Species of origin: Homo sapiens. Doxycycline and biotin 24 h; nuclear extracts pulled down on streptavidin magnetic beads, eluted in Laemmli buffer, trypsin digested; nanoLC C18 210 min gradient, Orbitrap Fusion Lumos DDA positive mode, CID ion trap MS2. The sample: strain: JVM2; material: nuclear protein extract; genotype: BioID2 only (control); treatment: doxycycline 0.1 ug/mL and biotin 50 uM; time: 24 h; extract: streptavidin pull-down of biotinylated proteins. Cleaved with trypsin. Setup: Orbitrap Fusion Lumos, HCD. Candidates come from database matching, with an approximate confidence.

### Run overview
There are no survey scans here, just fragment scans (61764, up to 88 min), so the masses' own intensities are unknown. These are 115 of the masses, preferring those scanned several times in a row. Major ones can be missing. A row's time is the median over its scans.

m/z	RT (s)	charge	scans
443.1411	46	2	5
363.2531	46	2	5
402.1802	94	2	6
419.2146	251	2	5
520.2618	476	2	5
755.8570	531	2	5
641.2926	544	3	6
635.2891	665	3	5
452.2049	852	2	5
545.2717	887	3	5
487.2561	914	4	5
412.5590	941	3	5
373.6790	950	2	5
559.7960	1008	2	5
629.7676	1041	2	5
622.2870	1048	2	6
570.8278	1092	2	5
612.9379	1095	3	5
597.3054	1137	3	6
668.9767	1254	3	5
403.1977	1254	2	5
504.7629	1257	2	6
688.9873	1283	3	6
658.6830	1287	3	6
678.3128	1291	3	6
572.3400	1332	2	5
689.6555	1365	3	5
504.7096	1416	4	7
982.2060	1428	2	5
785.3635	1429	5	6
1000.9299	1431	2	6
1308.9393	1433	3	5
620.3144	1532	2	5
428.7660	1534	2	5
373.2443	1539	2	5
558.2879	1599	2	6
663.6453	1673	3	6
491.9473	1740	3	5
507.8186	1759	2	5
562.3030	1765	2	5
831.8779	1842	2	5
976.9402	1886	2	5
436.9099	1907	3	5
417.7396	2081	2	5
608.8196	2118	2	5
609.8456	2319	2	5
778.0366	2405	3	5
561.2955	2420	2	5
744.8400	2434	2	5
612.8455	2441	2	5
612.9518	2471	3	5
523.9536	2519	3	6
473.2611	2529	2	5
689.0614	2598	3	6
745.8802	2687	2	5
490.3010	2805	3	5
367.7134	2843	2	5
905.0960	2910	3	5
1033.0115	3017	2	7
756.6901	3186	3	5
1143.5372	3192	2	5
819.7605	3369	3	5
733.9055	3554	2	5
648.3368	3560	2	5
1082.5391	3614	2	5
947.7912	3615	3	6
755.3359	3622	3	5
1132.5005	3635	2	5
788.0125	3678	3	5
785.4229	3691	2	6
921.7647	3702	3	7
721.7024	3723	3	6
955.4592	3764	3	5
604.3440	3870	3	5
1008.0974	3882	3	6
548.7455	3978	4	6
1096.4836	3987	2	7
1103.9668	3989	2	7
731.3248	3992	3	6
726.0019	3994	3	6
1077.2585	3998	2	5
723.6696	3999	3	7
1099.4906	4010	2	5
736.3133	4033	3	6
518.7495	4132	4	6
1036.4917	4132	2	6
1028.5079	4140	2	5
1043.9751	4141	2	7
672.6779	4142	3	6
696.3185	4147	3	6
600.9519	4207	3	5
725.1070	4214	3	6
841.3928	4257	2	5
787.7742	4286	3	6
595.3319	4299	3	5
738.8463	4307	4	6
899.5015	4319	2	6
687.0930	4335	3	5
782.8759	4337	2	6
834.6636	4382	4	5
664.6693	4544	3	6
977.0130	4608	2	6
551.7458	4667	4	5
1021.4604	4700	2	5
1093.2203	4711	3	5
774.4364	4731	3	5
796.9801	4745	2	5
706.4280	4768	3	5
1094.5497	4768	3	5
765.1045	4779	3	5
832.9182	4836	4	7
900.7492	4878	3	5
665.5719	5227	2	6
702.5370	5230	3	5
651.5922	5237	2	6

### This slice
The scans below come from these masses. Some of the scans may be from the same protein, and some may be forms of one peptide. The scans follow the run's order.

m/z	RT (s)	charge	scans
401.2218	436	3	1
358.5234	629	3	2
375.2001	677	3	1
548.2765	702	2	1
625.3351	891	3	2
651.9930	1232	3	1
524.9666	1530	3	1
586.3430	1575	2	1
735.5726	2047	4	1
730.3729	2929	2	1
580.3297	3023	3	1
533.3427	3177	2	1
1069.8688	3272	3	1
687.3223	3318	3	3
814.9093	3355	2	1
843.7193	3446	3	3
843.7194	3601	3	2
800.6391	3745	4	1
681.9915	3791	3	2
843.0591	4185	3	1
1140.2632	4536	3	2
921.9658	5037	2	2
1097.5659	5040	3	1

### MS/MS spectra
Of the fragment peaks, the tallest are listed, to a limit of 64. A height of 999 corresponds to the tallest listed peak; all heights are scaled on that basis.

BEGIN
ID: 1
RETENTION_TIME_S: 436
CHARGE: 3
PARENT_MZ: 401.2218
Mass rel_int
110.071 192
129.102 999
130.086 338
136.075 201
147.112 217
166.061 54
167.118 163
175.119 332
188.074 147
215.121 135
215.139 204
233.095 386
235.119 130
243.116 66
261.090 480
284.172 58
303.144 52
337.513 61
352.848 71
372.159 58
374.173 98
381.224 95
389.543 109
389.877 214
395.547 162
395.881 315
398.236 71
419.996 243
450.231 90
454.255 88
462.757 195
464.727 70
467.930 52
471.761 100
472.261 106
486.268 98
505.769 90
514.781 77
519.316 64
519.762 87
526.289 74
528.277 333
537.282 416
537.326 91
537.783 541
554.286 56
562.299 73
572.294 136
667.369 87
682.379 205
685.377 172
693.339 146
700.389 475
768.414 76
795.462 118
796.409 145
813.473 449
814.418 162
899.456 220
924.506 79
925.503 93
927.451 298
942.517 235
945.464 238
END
Likeliest peptide: KMEIYRPHK [firm]
Annotated peaks:
- y1-18, 129.102
- y8(2+)+i, 537.783
- y5, 700.389
- y6, 813.473
- y8(2+), 537.282
- y1-17, 130.086
- b8(2+), 528.277
- y7, 942.517
- y1, 147.112
- Y immonium, 136.075
- y7-18(2+), 462.757
- H immonium, 110.071
- prec-17(3+), 395.547
- y7(2+)+i, 472.261
- y7(2+), 471.761
- MEI internal, 374.173
- y3, 381.224
- y7-18+i, 925.503
- y4, 537.326
- b8-17(2+), 519.762
- y7-18, 924.506
- EIYR internal, 562.299
- b2-17, 243.116
- y4-18, 519.316
- y2, 284.172
- b3-17, 372.159
- YRPH internal, 554.286

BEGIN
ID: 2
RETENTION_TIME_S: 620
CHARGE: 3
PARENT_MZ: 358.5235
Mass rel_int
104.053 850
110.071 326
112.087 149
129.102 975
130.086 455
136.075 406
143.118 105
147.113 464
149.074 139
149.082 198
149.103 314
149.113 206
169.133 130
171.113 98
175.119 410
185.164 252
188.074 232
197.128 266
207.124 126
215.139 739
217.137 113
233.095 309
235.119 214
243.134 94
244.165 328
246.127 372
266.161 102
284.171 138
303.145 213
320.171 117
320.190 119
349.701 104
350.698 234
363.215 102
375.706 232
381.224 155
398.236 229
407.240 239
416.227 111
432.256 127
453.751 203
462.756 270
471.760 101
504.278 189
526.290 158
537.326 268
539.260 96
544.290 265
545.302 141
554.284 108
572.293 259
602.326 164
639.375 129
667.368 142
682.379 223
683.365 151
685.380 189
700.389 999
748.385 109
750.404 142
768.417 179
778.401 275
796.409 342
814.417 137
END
Compared with scan 1, the neutral mass is about 128.09 Da lighter. The peaks in common include scan 1's y1, y2, y3, y4, y5 and y7(2+).
Likeliest peptide: MEIYRPHK [firm]
Annotated peaks:
- y5, 700.389
- y1-18, 129.102
- M immonium, 104.053
- y1, 147.113
- y1-17, 130.086
- Y immonium, 136.075
- H immonium, 110.071
- a2, 233.095
- y7-18(2+), 462.756
- y4, 537.326
- y6(2+), 407.240
- y5(2+), 350.698
- y3, 381.224
- y5-17, 683.365
- R-17 immonium, 112.087
- y2, 284.171
- YRPH internal, 554.284
- y3-18, 363.215
- y2-18, 266.161
- y7(2+), 471.760

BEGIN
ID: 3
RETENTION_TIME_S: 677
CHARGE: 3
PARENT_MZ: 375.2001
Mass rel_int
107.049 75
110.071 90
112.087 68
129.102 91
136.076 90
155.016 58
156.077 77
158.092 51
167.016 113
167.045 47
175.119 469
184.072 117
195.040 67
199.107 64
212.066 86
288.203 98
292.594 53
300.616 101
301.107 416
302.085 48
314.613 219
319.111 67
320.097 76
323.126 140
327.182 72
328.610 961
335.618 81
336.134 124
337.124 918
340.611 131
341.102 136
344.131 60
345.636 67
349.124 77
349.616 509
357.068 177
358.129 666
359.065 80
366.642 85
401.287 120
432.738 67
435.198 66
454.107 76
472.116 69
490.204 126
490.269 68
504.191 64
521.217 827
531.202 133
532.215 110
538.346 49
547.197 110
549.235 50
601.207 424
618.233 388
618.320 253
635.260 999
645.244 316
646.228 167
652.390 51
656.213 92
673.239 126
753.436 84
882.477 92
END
Likeliest peptide: GSPETNHLIR [good]
Annotated peaks:
- y1, 175.119
- y3, 401.287
- y2, 288.203
- y7, 882.477
- H immonium, 110.071
- y6, 753.436
- y8(3+), 327.182
- R-17 immonium, 112.087
- y8(2+), 490.269
- y7-18(2+), 432.738
- y1-17, 158.092
- y5, 652.390
- y4, 538.346

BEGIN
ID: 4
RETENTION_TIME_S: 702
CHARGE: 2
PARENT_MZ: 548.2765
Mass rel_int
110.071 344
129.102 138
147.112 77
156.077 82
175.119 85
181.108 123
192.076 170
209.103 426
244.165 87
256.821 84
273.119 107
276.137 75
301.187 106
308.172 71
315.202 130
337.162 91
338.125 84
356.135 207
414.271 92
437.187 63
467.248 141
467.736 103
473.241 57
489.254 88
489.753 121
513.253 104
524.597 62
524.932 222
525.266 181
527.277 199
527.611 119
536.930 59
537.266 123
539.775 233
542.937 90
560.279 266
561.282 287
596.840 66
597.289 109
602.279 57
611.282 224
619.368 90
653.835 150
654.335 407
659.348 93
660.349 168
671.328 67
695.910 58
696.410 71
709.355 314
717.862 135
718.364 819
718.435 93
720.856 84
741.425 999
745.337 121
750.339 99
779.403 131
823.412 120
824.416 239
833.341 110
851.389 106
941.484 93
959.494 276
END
Likeliest peptide: no reliable match

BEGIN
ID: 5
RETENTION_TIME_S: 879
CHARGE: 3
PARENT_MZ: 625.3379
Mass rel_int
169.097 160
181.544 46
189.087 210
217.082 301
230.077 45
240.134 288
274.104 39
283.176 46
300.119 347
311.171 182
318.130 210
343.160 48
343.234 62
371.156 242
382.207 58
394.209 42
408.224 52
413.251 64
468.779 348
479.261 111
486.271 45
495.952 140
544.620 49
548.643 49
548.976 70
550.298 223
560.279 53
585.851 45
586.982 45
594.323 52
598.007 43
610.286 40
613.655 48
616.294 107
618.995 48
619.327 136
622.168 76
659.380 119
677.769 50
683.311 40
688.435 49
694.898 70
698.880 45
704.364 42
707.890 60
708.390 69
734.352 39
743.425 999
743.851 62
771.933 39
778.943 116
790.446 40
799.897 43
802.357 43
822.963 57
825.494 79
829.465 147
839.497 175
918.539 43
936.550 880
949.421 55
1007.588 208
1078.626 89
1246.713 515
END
Likeliest peptide: SETAPAAPAAAPPAEKAPVK [firm]
Annotated peaks:
- y16(2+), 743.425
- y9, 936.550
- y13, 1246.713
- y9(2+), 468.779
- b3-18, 300.119
- b2, 217.082
- APA internal, 240.134
- b4-18, 371.156
- a2, 189.087
- b3, 318.130
- y10, 1007.588
- APAA internal, 311.171
- y8, 839.497
- AP internal, 169.097
- y18(2+), 829.465
- y14(2+), 659.380
- y17(2+), 778.943
- PAAPAA internal, 479.261
- y11, 1078.626
- y15(2+), 694.898
- y3, 343.234
- PAAPA internal, 408.224
- PPAEKA internal, 594.323
- y9-18, 918.539
- b7-18, 610.286
Likely also present: NDTKEDVFVHQTAIKK, charge 3, m/z 625.00; its peaks: b2 230.077, y6 688.435, b7 802.357, y7 825.494, b8 949.421

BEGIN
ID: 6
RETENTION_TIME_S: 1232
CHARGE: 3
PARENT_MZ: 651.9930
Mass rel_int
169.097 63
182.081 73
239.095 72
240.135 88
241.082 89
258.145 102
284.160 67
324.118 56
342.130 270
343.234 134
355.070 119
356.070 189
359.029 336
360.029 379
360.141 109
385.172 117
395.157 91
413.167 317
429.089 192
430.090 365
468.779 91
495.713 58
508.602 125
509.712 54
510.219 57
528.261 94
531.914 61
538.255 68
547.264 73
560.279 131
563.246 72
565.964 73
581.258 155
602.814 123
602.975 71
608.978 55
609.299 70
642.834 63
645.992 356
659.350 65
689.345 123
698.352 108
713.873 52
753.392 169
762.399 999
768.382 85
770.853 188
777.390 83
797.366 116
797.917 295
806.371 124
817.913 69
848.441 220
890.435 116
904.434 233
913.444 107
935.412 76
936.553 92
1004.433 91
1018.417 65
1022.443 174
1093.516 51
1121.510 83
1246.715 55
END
Likeliest peptide: unidentified

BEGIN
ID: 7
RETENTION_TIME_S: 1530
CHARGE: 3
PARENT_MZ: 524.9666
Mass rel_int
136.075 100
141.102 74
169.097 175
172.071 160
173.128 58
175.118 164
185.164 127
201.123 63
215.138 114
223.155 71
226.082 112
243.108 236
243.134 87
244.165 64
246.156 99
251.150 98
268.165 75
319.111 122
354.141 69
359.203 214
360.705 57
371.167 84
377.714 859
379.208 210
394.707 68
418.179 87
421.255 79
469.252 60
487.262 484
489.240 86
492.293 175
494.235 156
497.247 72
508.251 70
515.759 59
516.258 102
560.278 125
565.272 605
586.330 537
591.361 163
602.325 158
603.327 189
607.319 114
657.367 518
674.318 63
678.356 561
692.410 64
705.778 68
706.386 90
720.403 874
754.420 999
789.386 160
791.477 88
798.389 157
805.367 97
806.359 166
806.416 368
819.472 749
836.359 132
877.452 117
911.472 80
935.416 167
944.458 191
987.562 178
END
Likeliest peptide: IVAHAVEVPAVQSPR [firm]
Annotated peaks:
- y7, 754.420
- b7, 720.403
- y7(2+), 377.714
- b8, 819.472
- y5, 586.330
- y6, 657.367
- y4, 487.262
- y3, 359.203
- VAHA internal, 379.208
- b10, 987.562
- b5, 492.293
- PA internal, 169.097
- y1, 175.118
- b6, 591.361
- a2, 185.164
- a8, 791.477
- b4, 421.255
- VPA internal, 268.165
- PA-28 internal, 141.102
- a7, 692.410
- y4-18, 469.252
- b7(2+), 360.705

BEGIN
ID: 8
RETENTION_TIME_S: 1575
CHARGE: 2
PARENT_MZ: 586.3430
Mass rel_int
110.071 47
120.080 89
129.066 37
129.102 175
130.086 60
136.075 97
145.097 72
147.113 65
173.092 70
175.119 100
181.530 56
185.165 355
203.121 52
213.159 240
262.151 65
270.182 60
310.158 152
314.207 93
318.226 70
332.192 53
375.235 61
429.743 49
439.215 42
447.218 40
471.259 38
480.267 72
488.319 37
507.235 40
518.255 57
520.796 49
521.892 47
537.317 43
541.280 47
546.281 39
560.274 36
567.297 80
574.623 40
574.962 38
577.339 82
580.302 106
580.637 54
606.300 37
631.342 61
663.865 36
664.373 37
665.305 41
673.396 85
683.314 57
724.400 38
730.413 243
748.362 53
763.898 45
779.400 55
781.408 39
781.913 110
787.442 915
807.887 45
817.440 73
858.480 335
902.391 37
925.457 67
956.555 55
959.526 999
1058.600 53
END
Likeliest peptide: LVTAGGGQILSR [firm]
Annotated peaks:
- y10, 959.526
- y8, 787.442
- a2, 185.165
- y9, 858.480
- y7, 730.413
- b2, 213.159
- y1, 175.119
- b3, 314.207
- y6, 673.396
- prec-18(2+), 577.339
- y10(2+), 480.267
- TA-28 internal, 145.097
- TA internal, 173.092
- y2, 262.151
- y3, 375.235
- y11, 1058.600
- y9(2+), 429.743
- y11-18(2+), 520.796
- y10-18(2+), 471.259
- AG internal, 129.066
- y4, 488.319

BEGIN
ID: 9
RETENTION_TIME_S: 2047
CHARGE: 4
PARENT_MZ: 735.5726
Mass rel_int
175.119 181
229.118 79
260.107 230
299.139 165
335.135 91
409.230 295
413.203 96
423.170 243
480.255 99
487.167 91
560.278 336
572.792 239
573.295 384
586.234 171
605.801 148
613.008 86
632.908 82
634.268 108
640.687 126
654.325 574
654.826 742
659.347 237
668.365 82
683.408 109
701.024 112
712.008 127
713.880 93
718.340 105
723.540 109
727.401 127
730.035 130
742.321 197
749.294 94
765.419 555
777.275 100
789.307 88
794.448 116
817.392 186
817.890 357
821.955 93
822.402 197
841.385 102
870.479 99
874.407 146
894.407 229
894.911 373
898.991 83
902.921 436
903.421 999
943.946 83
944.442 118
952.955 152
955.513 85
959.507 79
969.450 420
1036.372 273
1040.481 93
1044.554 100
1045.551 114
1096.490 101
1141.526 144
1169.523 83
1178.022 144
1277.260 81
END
Likeliest peptide: VC[+57.0215]YYYDGDVGNYYYGQGHPMKPHR [firm]
Annotated peaks:
- y11(2+)+i, 654.826
- y11(2+), 654.325
- y6, 765.419
- y15(2+), 902.921
- y15-17(2+)+i, 894.911
- y13(2+)+i, 817.890
- y3, 409.230
- b8, 1036.372
- b3, 423.170
- y10(2+), 572.792
- b2, 260.107
- y15-17(2+), 894.407
- y13(2+), 817.392
- y1, 175.119
- b4, 586.234
- y14(2+), 874.407
- y16-17(2+)+i, 944.442
- y8(2+), 480.255
- b5, 749.294
- GNY internal, 335.135
- C[+57.0215]YY internal, 487.167
- y16-17(2+), 943.946
- y5, 668.365
- y8, 959.507

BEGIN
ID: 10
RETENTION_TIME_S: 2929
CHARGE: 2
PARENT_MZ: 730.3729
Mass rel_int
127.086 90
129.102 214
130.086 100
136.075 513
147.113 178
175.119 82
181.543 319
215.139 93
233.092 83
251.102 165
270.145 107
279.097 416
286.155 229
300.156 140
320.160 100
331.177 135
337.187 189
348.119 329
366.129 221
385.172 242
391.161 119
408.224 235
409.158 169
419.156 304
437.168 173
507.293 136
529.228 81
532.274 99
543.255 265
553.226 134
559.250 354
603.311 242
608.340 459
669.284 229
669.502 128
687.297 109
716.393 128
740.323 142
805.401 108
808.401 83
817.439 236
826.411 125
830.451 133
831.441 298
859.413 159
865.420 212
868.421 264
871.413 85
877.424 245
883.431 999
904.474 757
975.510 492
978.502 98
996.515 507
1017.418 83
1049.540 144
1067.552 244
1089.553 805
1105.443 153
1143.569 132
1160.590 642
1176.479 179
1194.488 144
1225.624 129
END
Likeliest peptide: N[+0.9840]AIANASTLAEVER [good]
Annotated peaks:
- y10, 1089.553
- y8, 904.474
- y11, 1160.590
- y9, 975.510
- y5, 603.311
- y7, 817.439
- b3, 300.156
- y11-17, 1143.569
- y6, 716.393
- y4, 532.274
- y1, 175.119

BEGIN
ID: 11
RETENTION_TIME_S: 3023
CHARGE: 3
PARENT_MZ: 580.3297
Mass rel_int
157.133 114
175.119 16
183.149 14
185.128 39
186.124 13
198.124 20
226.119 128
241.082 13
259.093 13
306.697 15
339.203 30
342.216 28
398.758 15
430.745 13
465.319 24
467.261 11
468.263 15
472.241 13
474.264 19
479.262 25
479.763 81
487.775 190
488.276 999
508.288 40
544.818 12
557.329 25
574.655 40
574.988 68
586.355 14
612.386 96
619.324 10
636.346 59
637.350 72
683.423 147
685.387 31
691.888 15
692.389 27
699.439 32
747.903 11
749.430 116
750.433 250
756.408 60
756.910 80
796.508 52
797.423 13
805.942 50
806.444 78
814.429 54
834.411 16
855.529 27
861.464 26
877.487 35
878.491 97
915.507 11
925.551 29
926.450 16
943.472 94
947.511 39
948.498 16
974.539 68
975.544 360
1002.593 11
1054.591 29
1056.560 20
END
Likeliest peptide: FPAKIQPPLVEEATAK [tentative]
Annotated peaks:
- prec-17(3+)+i, 574.988
- prec-17(3+), 574.655
- y10, 1054.591
- y9(2+), 479.262
- y8(2+), 430.745
Likely also present: AIPQLQGYLR, charge 2, m/z 579.84; its peaks: y1 175.119, b2 185.128, y4 508.288, y5 636.346, y6 749.430, y7 877.487, y8 974.539

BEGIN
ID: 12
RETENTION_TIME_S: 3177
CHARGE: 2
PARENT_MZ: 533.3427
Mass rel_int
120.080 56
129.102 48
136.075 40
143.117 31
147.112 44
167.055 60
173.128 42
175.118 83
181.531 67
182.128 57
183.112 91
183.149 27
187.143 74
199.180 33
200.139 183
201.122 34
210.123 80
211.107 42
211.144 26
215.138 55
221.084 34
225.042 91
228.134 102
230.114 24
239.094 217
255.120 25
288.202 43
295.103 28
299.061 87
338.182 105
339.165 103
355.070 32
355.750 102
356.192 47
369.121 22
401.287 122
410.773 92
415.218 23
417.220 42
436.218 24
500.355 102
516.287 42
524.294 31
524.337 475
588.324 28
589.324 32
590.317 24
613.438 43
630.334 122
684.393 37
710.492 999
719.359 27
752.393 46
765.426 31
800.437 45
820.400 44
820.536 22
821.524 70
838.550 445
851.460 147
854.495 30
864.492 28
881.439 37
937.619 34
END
Likeliest peptide: QVQPLVLLR [firm]
Annotated peaks:
- y6, 710.492
- prec-18(2+), 524.337
- y7, 838.550
- a2, 200.139
- y3, 401.287
- b3-18, 338.182
- b3-17, 339.165
- y6(2+), 355.750
- y4, 500.355
- b2, 228.134
- y1, 175.118
- b2-18, 210.123
- y7-17, 821.524
- b3, 356.192
- y2, 288.202
- y5, 613.438
- b2-17, 211.107
- y8, 937.619
- PL-28 internal, 183.149
- PL internal, 211.144
- b4-17, 436.218

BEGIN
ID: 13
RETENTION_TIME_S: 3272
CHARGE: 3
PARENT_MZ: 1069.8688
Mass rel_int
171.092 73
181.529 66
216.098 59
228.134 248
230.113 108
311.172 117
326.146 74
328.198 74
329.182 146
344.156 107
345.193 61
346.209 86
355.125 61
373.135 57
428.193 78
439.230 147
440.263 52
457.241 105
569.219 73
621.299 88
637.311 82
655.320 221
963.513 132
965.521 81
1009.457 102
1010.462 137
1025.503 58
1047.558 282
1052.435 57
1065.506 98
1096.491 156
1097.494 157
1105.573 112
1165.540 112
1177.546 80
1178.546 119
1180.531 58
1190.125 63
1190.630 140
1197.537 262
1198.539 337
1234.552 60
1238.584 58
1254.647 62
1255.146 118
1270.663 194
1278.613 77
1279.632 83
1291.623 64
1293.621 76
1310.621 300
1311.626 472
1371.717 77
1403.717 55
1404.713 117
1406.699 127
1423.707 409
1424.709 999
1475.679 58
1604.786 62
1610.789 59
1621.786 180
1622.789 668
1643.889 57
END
Likeliest peptide: EENVDIEGLDPAPSVSALTPHAGTGPVNPPAR [good]
Annotated peaks:
- y22(2+), 1047.558
- y13, 1270.663
- y25(2+)+i, 1190.630
- y20(2+), 963.513
- y26(2+)+i, 1255.146
- PVN internal, 311.172
- AGT internal, 230.113
- y10, 965.521
- y14, 1371.717
- b5-18, 569.219
- y25(2+), 1190.125
- y26(2+), 1254.647
- b3-18, 355.125
- GTG internal, 216.098
- b3, 373.135
- y4, 440.263

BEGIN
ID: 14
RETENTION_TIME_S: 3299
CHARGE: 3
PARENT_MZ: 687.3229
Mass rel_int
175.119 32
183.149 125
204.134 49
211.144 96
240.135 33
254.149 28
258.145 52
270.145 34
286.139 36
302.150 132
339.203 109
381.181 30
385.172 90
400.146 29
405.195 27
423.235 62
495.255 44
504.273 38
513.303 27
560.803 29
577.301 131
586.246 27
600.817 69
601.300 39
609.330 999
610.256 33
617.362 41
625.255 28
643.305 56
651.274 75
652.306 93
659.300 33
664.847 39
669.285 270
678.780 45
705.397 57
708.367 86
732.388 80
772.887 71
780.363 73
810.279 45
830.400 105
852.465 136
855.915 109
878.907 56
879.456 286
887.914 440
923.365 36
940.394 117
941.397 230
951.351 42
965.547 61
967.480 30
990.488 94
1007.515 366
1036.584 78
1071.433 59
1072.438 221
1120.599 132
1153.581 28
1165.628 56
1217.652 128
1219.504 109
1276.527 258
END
Likeliest peptide: DGIDDESYEAIFKPVM[+15.9949]SK [firm]
Annotated peaks:
- y15(2+), 887.914
- y7, 852.465
- y5, 577.301
- y15-64(2+), 855.915
- y14(2+), 830.400
- y12(2+), 708.367
- y9, 1036.584
- y13(2+), 772.887
- y8, 965.547
- y6, 705.397
- y15-18(2+), 878.907
- y10, 1165.628
- a3, 258.145
- y11(2+), 664.847
- b3, 286.139
- y3, 381.181
- y5-64, 513.303
Likely also present: GVPLQFDINSVGK, charge 2, m/z 687.38; its peaks: y2 204.134, b3 254.149, y6 617.362, y7 732.388, y8 879.456, y9 1007.515, y10 1120.599, y11 1217.652

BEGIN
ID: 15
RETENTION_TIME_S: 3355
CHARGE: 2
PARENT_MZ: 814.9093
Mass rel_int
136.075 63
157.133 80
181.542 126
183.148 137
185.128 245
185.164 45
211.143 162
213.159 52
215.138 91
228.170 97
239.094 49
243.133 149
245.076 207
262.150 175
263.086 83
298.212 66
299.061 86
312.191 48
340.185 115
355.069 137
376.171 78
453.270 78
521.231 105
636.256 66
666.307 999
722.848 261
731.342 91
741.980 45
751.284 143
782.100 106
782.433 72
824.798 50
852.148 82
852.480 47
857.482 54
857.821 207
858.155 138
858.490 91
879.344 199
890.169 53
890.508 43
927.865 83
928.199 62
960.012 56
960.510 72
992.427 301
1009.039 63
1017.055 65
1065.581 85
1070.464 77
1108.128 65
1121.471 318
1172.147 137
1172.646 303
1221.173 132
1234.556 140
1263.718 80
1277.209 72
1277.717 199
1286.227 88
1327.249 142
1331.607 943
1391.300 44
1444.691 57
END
Likeliest peptide: ALLPLELQDDGSDSR [firm]
Annotated peaks:
- y12(2+), 666.307
- y12, 1331.607
- y10, 1121.471
- y9, 992.427
- y13(2+), 722.848
- b2, 185.128
- y8, 879.344
- y2, 262.150
- LP internal, 211.143
- LE internal, 243.133
- y7, 751.284
- y11, 1234.556
- LP-28 internal, 183.148
- PLE internal, 340.185
- y5, 521.231
- LE-28 internal, 215.138
- a2, 157.133
- LPLE internal, 453.270
- y6, 636.256
- b3, 298.212
- y13, 1444.691

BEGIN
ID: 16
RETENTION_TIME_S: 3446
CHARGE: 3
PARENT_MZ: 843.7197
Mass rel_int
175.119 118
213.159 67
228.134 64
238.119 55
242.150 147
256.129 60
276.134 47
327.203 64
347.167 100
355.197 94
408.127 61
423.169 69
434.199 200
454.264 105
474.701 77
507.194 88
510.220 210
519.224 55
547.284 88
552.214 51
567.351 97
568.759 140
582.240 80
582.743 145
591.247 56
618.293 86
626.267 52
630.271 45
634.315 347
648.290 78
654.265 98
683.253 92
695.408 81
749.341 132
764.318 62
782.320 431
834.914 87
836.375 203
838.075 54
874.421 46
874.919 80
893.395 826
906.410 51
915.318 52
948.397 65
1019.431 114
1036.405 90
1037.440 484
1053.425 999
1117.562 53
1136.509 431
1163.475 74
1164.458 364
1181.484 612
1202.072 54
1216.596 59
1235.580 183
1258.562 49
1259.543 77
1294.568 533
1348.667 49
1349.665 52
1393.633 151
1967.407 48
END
Likeliest peptide: VMEM[+15.9949]FQPSAVVLQC[+57.0215]GSDSLSGDR [tentative]; alternatively VM[+15.9949]EMFQPSAVVLQC[+57.0215]GSDSLSGDR [tentative]
Annotated peaks, taking the likeliest candidate:
- y10, 1053.425
- y9, 893.395
- y11, 1181.484
- y12, 1294.568
- b9, 1037.440
- b10, 1136.509
- b6, 782.320
- y11-17, 1164.458
- y6, 634.315
- y8, 836.375
- y4, 434.199
- b11, 1235.580
- y13, 1393.633
- LQ internal, 242.150
- y7, 749.341
- y1, 175.119
- b9-18, 1019.431
- PSAVV internal, 454.264
- y3, 347.167
- b5, 654.265
- PSAVVL internal, 567.351
- PSAV internal, 355.197
- y10-17, 1036.405
- b4, 507.194
- y5, 547.284
- y17(2+)+i, 874.919
- y11-18(2+), 582.240
- y11-18, 1163.475
- M[+15.9949]FQ internal, 423.169
- VL internal, 213.159
- b8-18, 948.397
- b6-18, 764.318
- MEM[+15.9949] internal, 408.127
- PSA internal, 256.129
- y11(2+), 591.247
- PSA-18 internal, 238.119
- b12+i, 1349.665
- a5, 626.267
- EM[+15.9949]FQ internal, 552.214
- b12, 1348.667
- FQ internal, 276.134
- y17(2+), 874.421

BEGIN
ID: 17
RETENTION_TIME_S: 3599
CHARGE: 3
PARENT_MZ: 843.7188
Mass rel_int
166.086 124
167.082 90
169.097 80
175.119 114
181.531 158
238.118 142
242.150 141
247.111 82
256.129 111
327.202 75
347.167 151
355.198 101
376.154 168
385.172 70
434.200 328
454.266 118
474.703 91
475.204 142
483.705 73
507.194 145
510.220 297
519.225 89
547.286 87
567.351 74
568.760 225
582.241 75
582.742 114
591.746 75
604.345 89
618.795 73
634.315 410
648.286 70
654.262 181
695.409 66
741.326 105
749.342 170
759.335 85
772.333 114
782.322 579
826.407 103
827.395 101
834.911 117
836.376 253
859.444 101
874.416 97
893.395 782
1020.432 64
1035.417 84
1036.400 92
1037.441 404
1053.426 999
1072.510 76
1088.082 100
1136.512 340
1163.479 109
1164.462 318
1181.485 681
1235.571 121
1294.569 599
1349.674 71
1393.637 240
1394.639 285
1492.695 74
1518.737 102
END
Likeliest peptide: VM[+15.9949]EMFQPSAVVLQC[+57.0215]GSDSLSGDR [firm]
Annotated peaks:
- y10, 1053.426
- y9, 893.395
- y11, 1181.485
- y12, 1294.569
- b6, 782.322
- y6, 634.315
- b9, 1037.441
- b10, 1136.512
- y4, 434.200
- y11-17, 1164.462
- y13+i, 1394.639
- y8, 836.376
- y13, 1393.637
- b5, 654.262
- y7, 749.342
- b3, 376.154
- y3, 347.167
- b4, 507.194
- PSA-18 internal, 238.118
- LQ internal, 242.150
- b11, 1235.571
- PSAVV internal, 454.266
- y1, 175.119
- PSA internal, 256.129
- y11-18, 1163.479
- PSAV internal, 355.198
- y17(2+), 874.416
- y10-17, 1036.400
- y5, 547.286
- y10-18, 1035.417
- b2, 247.111
- b10-64, 1072.510
- y11-18(2+), 582.241
- y14, 1492.695
- PSAVVL internal, 567.351

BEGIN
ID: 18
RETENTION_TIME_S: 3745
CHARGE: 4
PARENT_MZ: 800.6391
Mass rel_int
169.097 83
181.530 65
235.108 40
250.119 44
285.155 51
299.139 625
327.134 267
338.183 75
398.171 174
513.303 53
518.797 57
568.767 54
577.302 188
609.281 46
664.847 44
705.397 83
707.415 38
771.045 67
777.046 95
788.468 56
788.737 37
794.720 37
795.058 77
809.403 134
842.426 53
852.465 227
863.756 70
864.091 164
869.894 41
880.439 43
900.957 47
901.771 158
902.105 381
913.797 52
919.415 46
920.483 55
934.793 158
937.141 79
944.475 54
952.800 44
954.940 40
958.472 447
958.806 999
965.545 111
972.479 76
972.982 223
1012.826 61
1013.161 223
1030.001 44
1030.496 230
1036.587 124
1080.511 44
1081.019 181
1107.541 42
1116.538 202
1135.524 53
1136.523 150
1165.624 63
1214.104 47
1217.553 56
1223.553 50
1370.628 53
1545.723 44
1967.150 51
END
Relative to scan 14, the neutral mass is about 1139.58 Da heavier. Recurring here: that scan's y5, y6, y7, y8, y9, y10 and y11(2+).
Likeliest peptide: YYAVNYPLRDGIDDESYEAIFKPVM[+15.9949]SK [firm]
Annotated peaks:
- y25(3+)+i, 958.806
- a2, 299.139
- y25(3+), 958.472
- y23(3+)+i, 902.105
- b2, 327.134
- y7, 852.465
- y5, 577.302
- b3, 398.171
- y22(3+)+i, 864.091
- y23(3+), 901.771
- y24(3+), 934.793
- y21(3+), 809.403
- y9, 1036.587
- y8, 965.545
- y20(3+), 777.046
- y6, 705.397
- y22(3+), 863.756
- y10, 1165.624
- y26(3+), 1012.826
- y9(2+), 518.797
- y7-64, 788.468
- y5-64, 513.303
- AVN internal, 285.155
- y11(2+), 664.847
- YA internal, 235.108

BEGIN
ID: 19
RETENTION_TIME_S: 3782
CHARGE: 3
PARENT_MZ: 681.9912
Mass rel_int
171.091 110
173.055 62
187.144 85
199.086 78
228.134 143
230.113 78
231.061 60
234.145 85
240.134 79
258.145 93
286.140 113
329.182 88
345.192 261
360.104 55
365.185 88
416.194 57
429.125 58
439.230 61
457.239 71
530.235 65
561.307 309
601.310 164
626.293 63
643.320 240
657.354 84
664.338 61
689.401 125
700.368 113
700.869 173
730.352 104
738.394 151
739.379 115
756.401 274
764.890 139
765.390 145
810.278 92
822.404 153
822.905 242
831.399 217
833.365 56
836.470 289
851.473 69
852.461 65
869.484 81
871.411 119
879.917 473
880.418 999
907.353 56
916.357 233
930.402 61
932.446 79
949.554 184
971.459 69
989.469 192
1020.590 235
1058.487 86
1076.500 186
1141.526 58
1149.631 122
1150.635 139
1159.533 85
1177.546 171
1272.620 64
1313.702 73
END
Against scan 14, this peptide measures about 16.00 Da lighter. The peaks in common include scan 14's b3. Shifted by that mass: that scan's y3 to 365.185, y5 to 561.307, y6 to 689.401, y7 to 836.470, y8 to 949.554.
Likeliest peptide: DGIDDESYEAIFKPVMSK [firm]
Annotated peaks:
- y15(2+), 879.917
- y5, 561.307
- y7, 836.470
- y14(2+)+i, 822.905
- y9, 1020.590
- y8, 949.554
- y12(2+)+i, 700.869
- y14(2+), 822.404
- y13(2+)+i, 765.390
- y10+i, 1150.635
- y13(2+), 764.890
- y6, 689.401
- y10, 1149.631
- b3, 286.140
- y12(2+), 700.368
- a3, 258.145
- y3, 365.185
- y2, 234.145
- b2, 173.055
- DDE internal, 360.104

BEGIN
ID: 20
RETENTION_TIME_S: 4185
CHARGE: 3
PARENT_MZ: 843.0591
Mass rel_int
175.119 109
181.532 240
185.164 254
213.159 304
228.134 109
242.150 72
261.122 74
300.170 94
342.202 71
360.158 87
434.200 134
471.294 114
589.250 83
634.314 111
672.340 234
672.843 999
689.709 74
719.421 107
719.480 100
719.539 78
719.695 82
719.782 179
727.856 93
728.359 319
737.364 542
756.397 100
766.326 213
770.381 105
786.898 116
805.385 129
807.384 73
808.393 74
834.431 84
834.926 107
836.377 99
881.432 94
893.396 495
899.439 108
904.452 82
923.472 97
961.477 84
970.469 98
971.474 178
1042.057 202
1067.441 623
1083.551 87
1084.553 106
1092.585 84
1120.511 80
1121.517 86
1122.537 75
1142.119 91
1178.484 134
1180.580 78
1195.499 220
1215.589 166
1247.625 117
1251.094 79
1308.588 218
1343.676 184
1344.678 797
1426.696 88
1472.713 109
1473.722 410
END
Against scan 17, this peptide measures about 1.98 Da lighter. The peaks in common include scan 17's y1, y4, y6, y8 and y9.
Likeliest peptide: VMEMFQPSAVVLQC[+71.0371]GSDSLSGDR [good]
Annotated peaks:
- y10, 1067.441
- y9, 893.396
- y11, 1195.499
- y12, 1308.588
- b6, 766.326
- y11-17, 1178.484
- y4, 434.200
- y6, 634.314
- y1, 175.119
- y8, 836.377
- y17(2+), 881.432
- b3, 360.158
- b10+i, 1121.517
- y11-18(2+), 589.250
- b10, 1120.511

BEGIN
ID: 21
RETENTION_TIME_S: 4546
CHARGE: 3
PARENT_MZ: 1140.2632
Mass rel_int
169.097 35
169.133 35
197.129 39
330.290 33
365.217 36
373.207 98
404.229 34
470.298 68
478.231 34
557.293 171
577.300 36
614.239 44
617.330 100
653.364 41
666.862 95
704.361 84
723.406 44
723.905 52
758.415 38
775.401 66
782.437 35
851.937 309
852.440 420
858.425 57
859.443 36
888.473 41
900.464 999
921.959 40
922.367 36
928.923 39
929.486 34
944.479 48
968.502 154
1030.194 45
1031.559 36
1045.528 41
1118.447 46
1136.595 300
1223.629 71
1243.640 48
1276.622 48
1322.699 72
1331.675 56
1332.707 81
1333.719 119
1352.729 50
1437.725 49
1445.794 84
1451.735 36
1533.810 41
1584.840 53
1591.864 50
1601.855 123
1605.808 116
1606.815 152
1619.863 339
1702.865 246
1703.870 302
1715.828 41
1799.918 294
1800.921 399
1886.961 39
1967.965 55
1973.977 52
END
Likeliest peptide: KILDPNTGEPAPVLSSPPPADVSTFLAFPSPEK [firm]
Annotated peaks:
- y17(2+), 900.464
- y16(2+)+i, 852.440
- y17+i, 1800.921
- b16, 1619.863
- y16(2+), 851.937
- y16+i, 1703.870
- b11, 1136.595
- y17, 1799.918
- y16, 1702.865
- y5, 557.293
- b9, 968.502
- y15+i, 1606.815
- b16-18, 1601.855
- b13+i, 1333.719
- y15, 1605.808
- b12(2+), 617.330
- y3, 373.207
- b13(2+), 666.862
- b14, 1445.794
- y6, 704.361
- b13, 1332.707
- y12, 1322.699
- y11, 1223.629
- b4, 470.298
- y7, 775.401
- b14(2+)+i, 723.905
- y19, 1973.977
- a16, 1591.864
- y13, 1437.725
- b14(2+), 723.406
- y8, 888.473
- y18, 1886.961
- PV internal, 197.129
- PAPV internal, 365.217
- PPPADV internal, 577.300
- b3-18(2+), 169.133
- b7, 782.437
- PA internal, 169.097
- PPPAD internal, 478.231

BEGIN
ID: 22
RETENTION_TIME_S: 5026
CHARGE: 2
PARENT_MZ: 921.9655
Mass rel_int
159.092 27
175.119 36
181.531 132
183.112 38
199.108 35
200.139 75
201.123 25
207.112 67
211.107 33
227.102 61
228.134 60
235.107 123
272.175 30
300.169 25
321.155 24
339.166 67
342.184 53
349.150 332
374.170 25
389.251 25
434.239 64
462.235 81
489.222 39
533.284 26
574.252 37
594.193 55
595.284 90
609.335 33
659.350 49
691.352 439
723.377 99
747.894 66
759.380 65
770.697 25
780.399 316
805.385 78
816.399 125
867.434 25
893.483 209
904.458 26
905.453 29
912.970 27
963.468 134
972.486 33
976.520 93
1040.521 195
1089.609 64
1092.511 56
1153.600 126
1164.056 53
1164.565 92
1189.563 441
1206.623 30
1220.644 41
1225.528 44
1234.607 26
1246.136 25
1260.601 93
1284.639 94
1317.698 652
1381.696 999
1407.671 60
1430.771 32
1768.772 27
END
Likeliest peptide: SFNLPMLM[+15.9949]LGGGGYTIR [firm]
Annotated peaks:
- y13, 1381.696
- y13-64, 1317.698
- y13(2+), 691.352
- b3, 349.150
- y8, 780.399
- y9, 893.483
- y10, 1040.521
- y11, 1153.600
- b2, 235.107
- y7, 723.377
- y12, 1284.639
- y10-64, 976.520
- b4, 462.235
- NL-28 internal, 200.139
- a2, 207.112
- y14(2+), 747.894
- a4, 434.239
- y11-64, 1089.609
- NL internal, 228.134
- LPM internal, 342.184
- y13-64(2+), 659.350
- y12-64, 1220.644
- PMLM[+15.9949] internal, 489.222
- y1, 175.119
- y5, 609.335
- y3, 389.251
- a3, 321.155

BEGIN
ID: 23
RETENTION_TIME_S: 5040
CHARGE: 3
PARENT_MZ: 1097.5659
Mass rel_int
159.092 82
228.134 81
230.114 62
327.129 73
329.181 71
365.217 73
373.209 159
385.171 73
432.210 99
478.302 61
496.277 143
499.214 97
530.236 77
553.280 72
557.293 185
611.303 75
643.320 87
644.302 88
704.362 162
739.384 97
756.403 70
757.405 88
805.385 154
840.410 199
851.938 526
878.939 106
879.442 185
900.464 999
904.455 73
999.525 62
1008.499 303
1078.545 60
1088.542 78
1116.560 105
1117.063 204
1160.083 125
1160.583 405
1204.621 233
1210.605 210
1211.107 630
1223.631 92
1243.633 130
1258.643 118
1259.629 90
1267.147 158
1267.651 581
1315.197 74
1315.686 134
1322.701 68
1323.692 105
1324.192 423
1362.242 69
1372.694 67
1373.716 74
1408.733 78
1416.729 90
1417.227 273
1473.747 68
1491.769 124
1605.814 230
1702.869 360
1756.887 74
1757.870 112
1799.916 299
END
Relative to scan 21, the neutral mass is about 128.09 Da lighter. Shared peaks include scan 21's y6, y11, y12, y15, y16, y16(2+), y17 and y17(2+). Shifted by that mass: scan 21's b9 to 840.410 (b8 here), b11 to 1008.499 (b10 here), b13 to 1204.621 (b12 here), b16 to 1491.769 (b15 here).
Likeliest peptide: ILDPNTGEPAPVLSSPPPADVSTFLAFPSPEK [good]
Annotated peaks:
- y17(2+), 900.464
- y16(2+), 851.938
- y16, 1702.869
- b10, 1008.499
- y17, 1799.916
- b12, 1204.621
- y15, 1605.814
- b8, 840.410
- y5, 557.293
- y6, 704.362
- y3, 373.209
- b15, 1491.769
- PNTGE internal, 499.214
- y11, 1223.631
- DPN internal, 327.129
- PAPV internal, 365.217
- TGEP internal, 385.171
- y12, 1322.701
- b15-18, 1473.747
- PAPVL internal, 478.302

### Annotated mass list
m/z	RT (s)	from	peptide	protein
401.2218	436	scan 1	KMEIYRPHK	HDAC1 (or a close relative)
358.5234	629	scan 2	MEIYRPHK	HDAC1 (or a close relative)
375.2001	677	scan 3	GSPETNHLIR	CDCA2
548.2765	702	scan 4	not assigned	-
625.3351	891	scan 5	SETAPAAPAAAPPAEKAPVK	H1-2
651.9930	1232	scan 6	not assigned	-
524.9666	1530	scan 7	IVAHAVEVPAVQSPR	CDCA5
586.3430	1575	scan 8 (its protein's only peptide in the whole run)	LVTAGGGQILSR	BARD1 (rests on one peptide)
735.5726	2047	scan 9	VC[+57.0215]YYYDGDVGNYYYGQGHPMKPHR	HDAC1
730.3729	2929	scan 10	N[+0.9840]AIANASTLAEVER	SNRPA1
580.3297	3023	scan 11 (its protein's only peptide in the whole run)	FPAKIQPPLVEEATAK (uncertain)	FSCB, if the peptide is right (rests on one peptide)
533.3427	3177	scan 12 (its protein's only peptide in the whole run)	QVQPLVLLR	SIN3B (rests on one peptide)
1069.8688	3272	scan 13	EENVDIEGLDPAPSVSALTPHAGTGPVNPPAR	VPS72
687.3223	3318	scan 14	DGIDDESYEAIFKPVM[+15.9949]SK	HDAC1
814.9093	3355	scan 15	ALLPLELQDDGSDSR	VPS72
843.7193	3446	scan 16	VMEM[+15.9949]FQPSAVVLQC[+57.0215]GSDSLSGDR (site uncertain)	HDAC1
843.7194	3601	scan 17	VM[+15.9949]EMFQPSAVVLQC[+57.0215]GSDSLSGDR	HDAC1
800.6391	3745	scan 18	YYAVNYPLRDGIDDESYEAIFKPVM[+15.9949]SK	HDAC1
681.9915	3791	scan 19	DGIDDESYEAIFKPVMSK	HDAC1
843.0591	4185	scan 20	VMEMFQPSAVVLQC[+71.0371]GSDSLSGDR	HDAC1
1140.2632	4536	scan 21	KILDPNTGEPAPVLSSPPPADVSTFLAFPSPEK	RANGAP1
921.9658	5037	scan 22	SFNLPMLM[+15.9949]LGGGGYTIR	HDAC1
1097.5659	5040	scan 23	ILDPNTGEPAPVLSSPPPADVSTFLAFPSPEK	RANGAP1

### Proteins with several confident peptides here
- Scans 1, 2, 9, 14, 16, 17, 18, 19, 20 and 22: 7 peptides of Histone deacetylase 1 (HDAC1, Q13547). These scans cover residues 11-34, 50-58, 221-270 and 290-306 of its 482 residues. 2 of the peptides could also come from a close relative.
- Scans 13 and 15: 2 peptides of Vacuolar protein sorting-associated protein 72 homolog (VPS72, Q15906). These scans cover residues 116-130 and 229-260 of its 364 residues.
- Scans 21 and 23: 2 peptides of Ran GTPase-activating protein 1 (RANGAP1, P46060). These scans cover residues 413-445 of its 587 residues.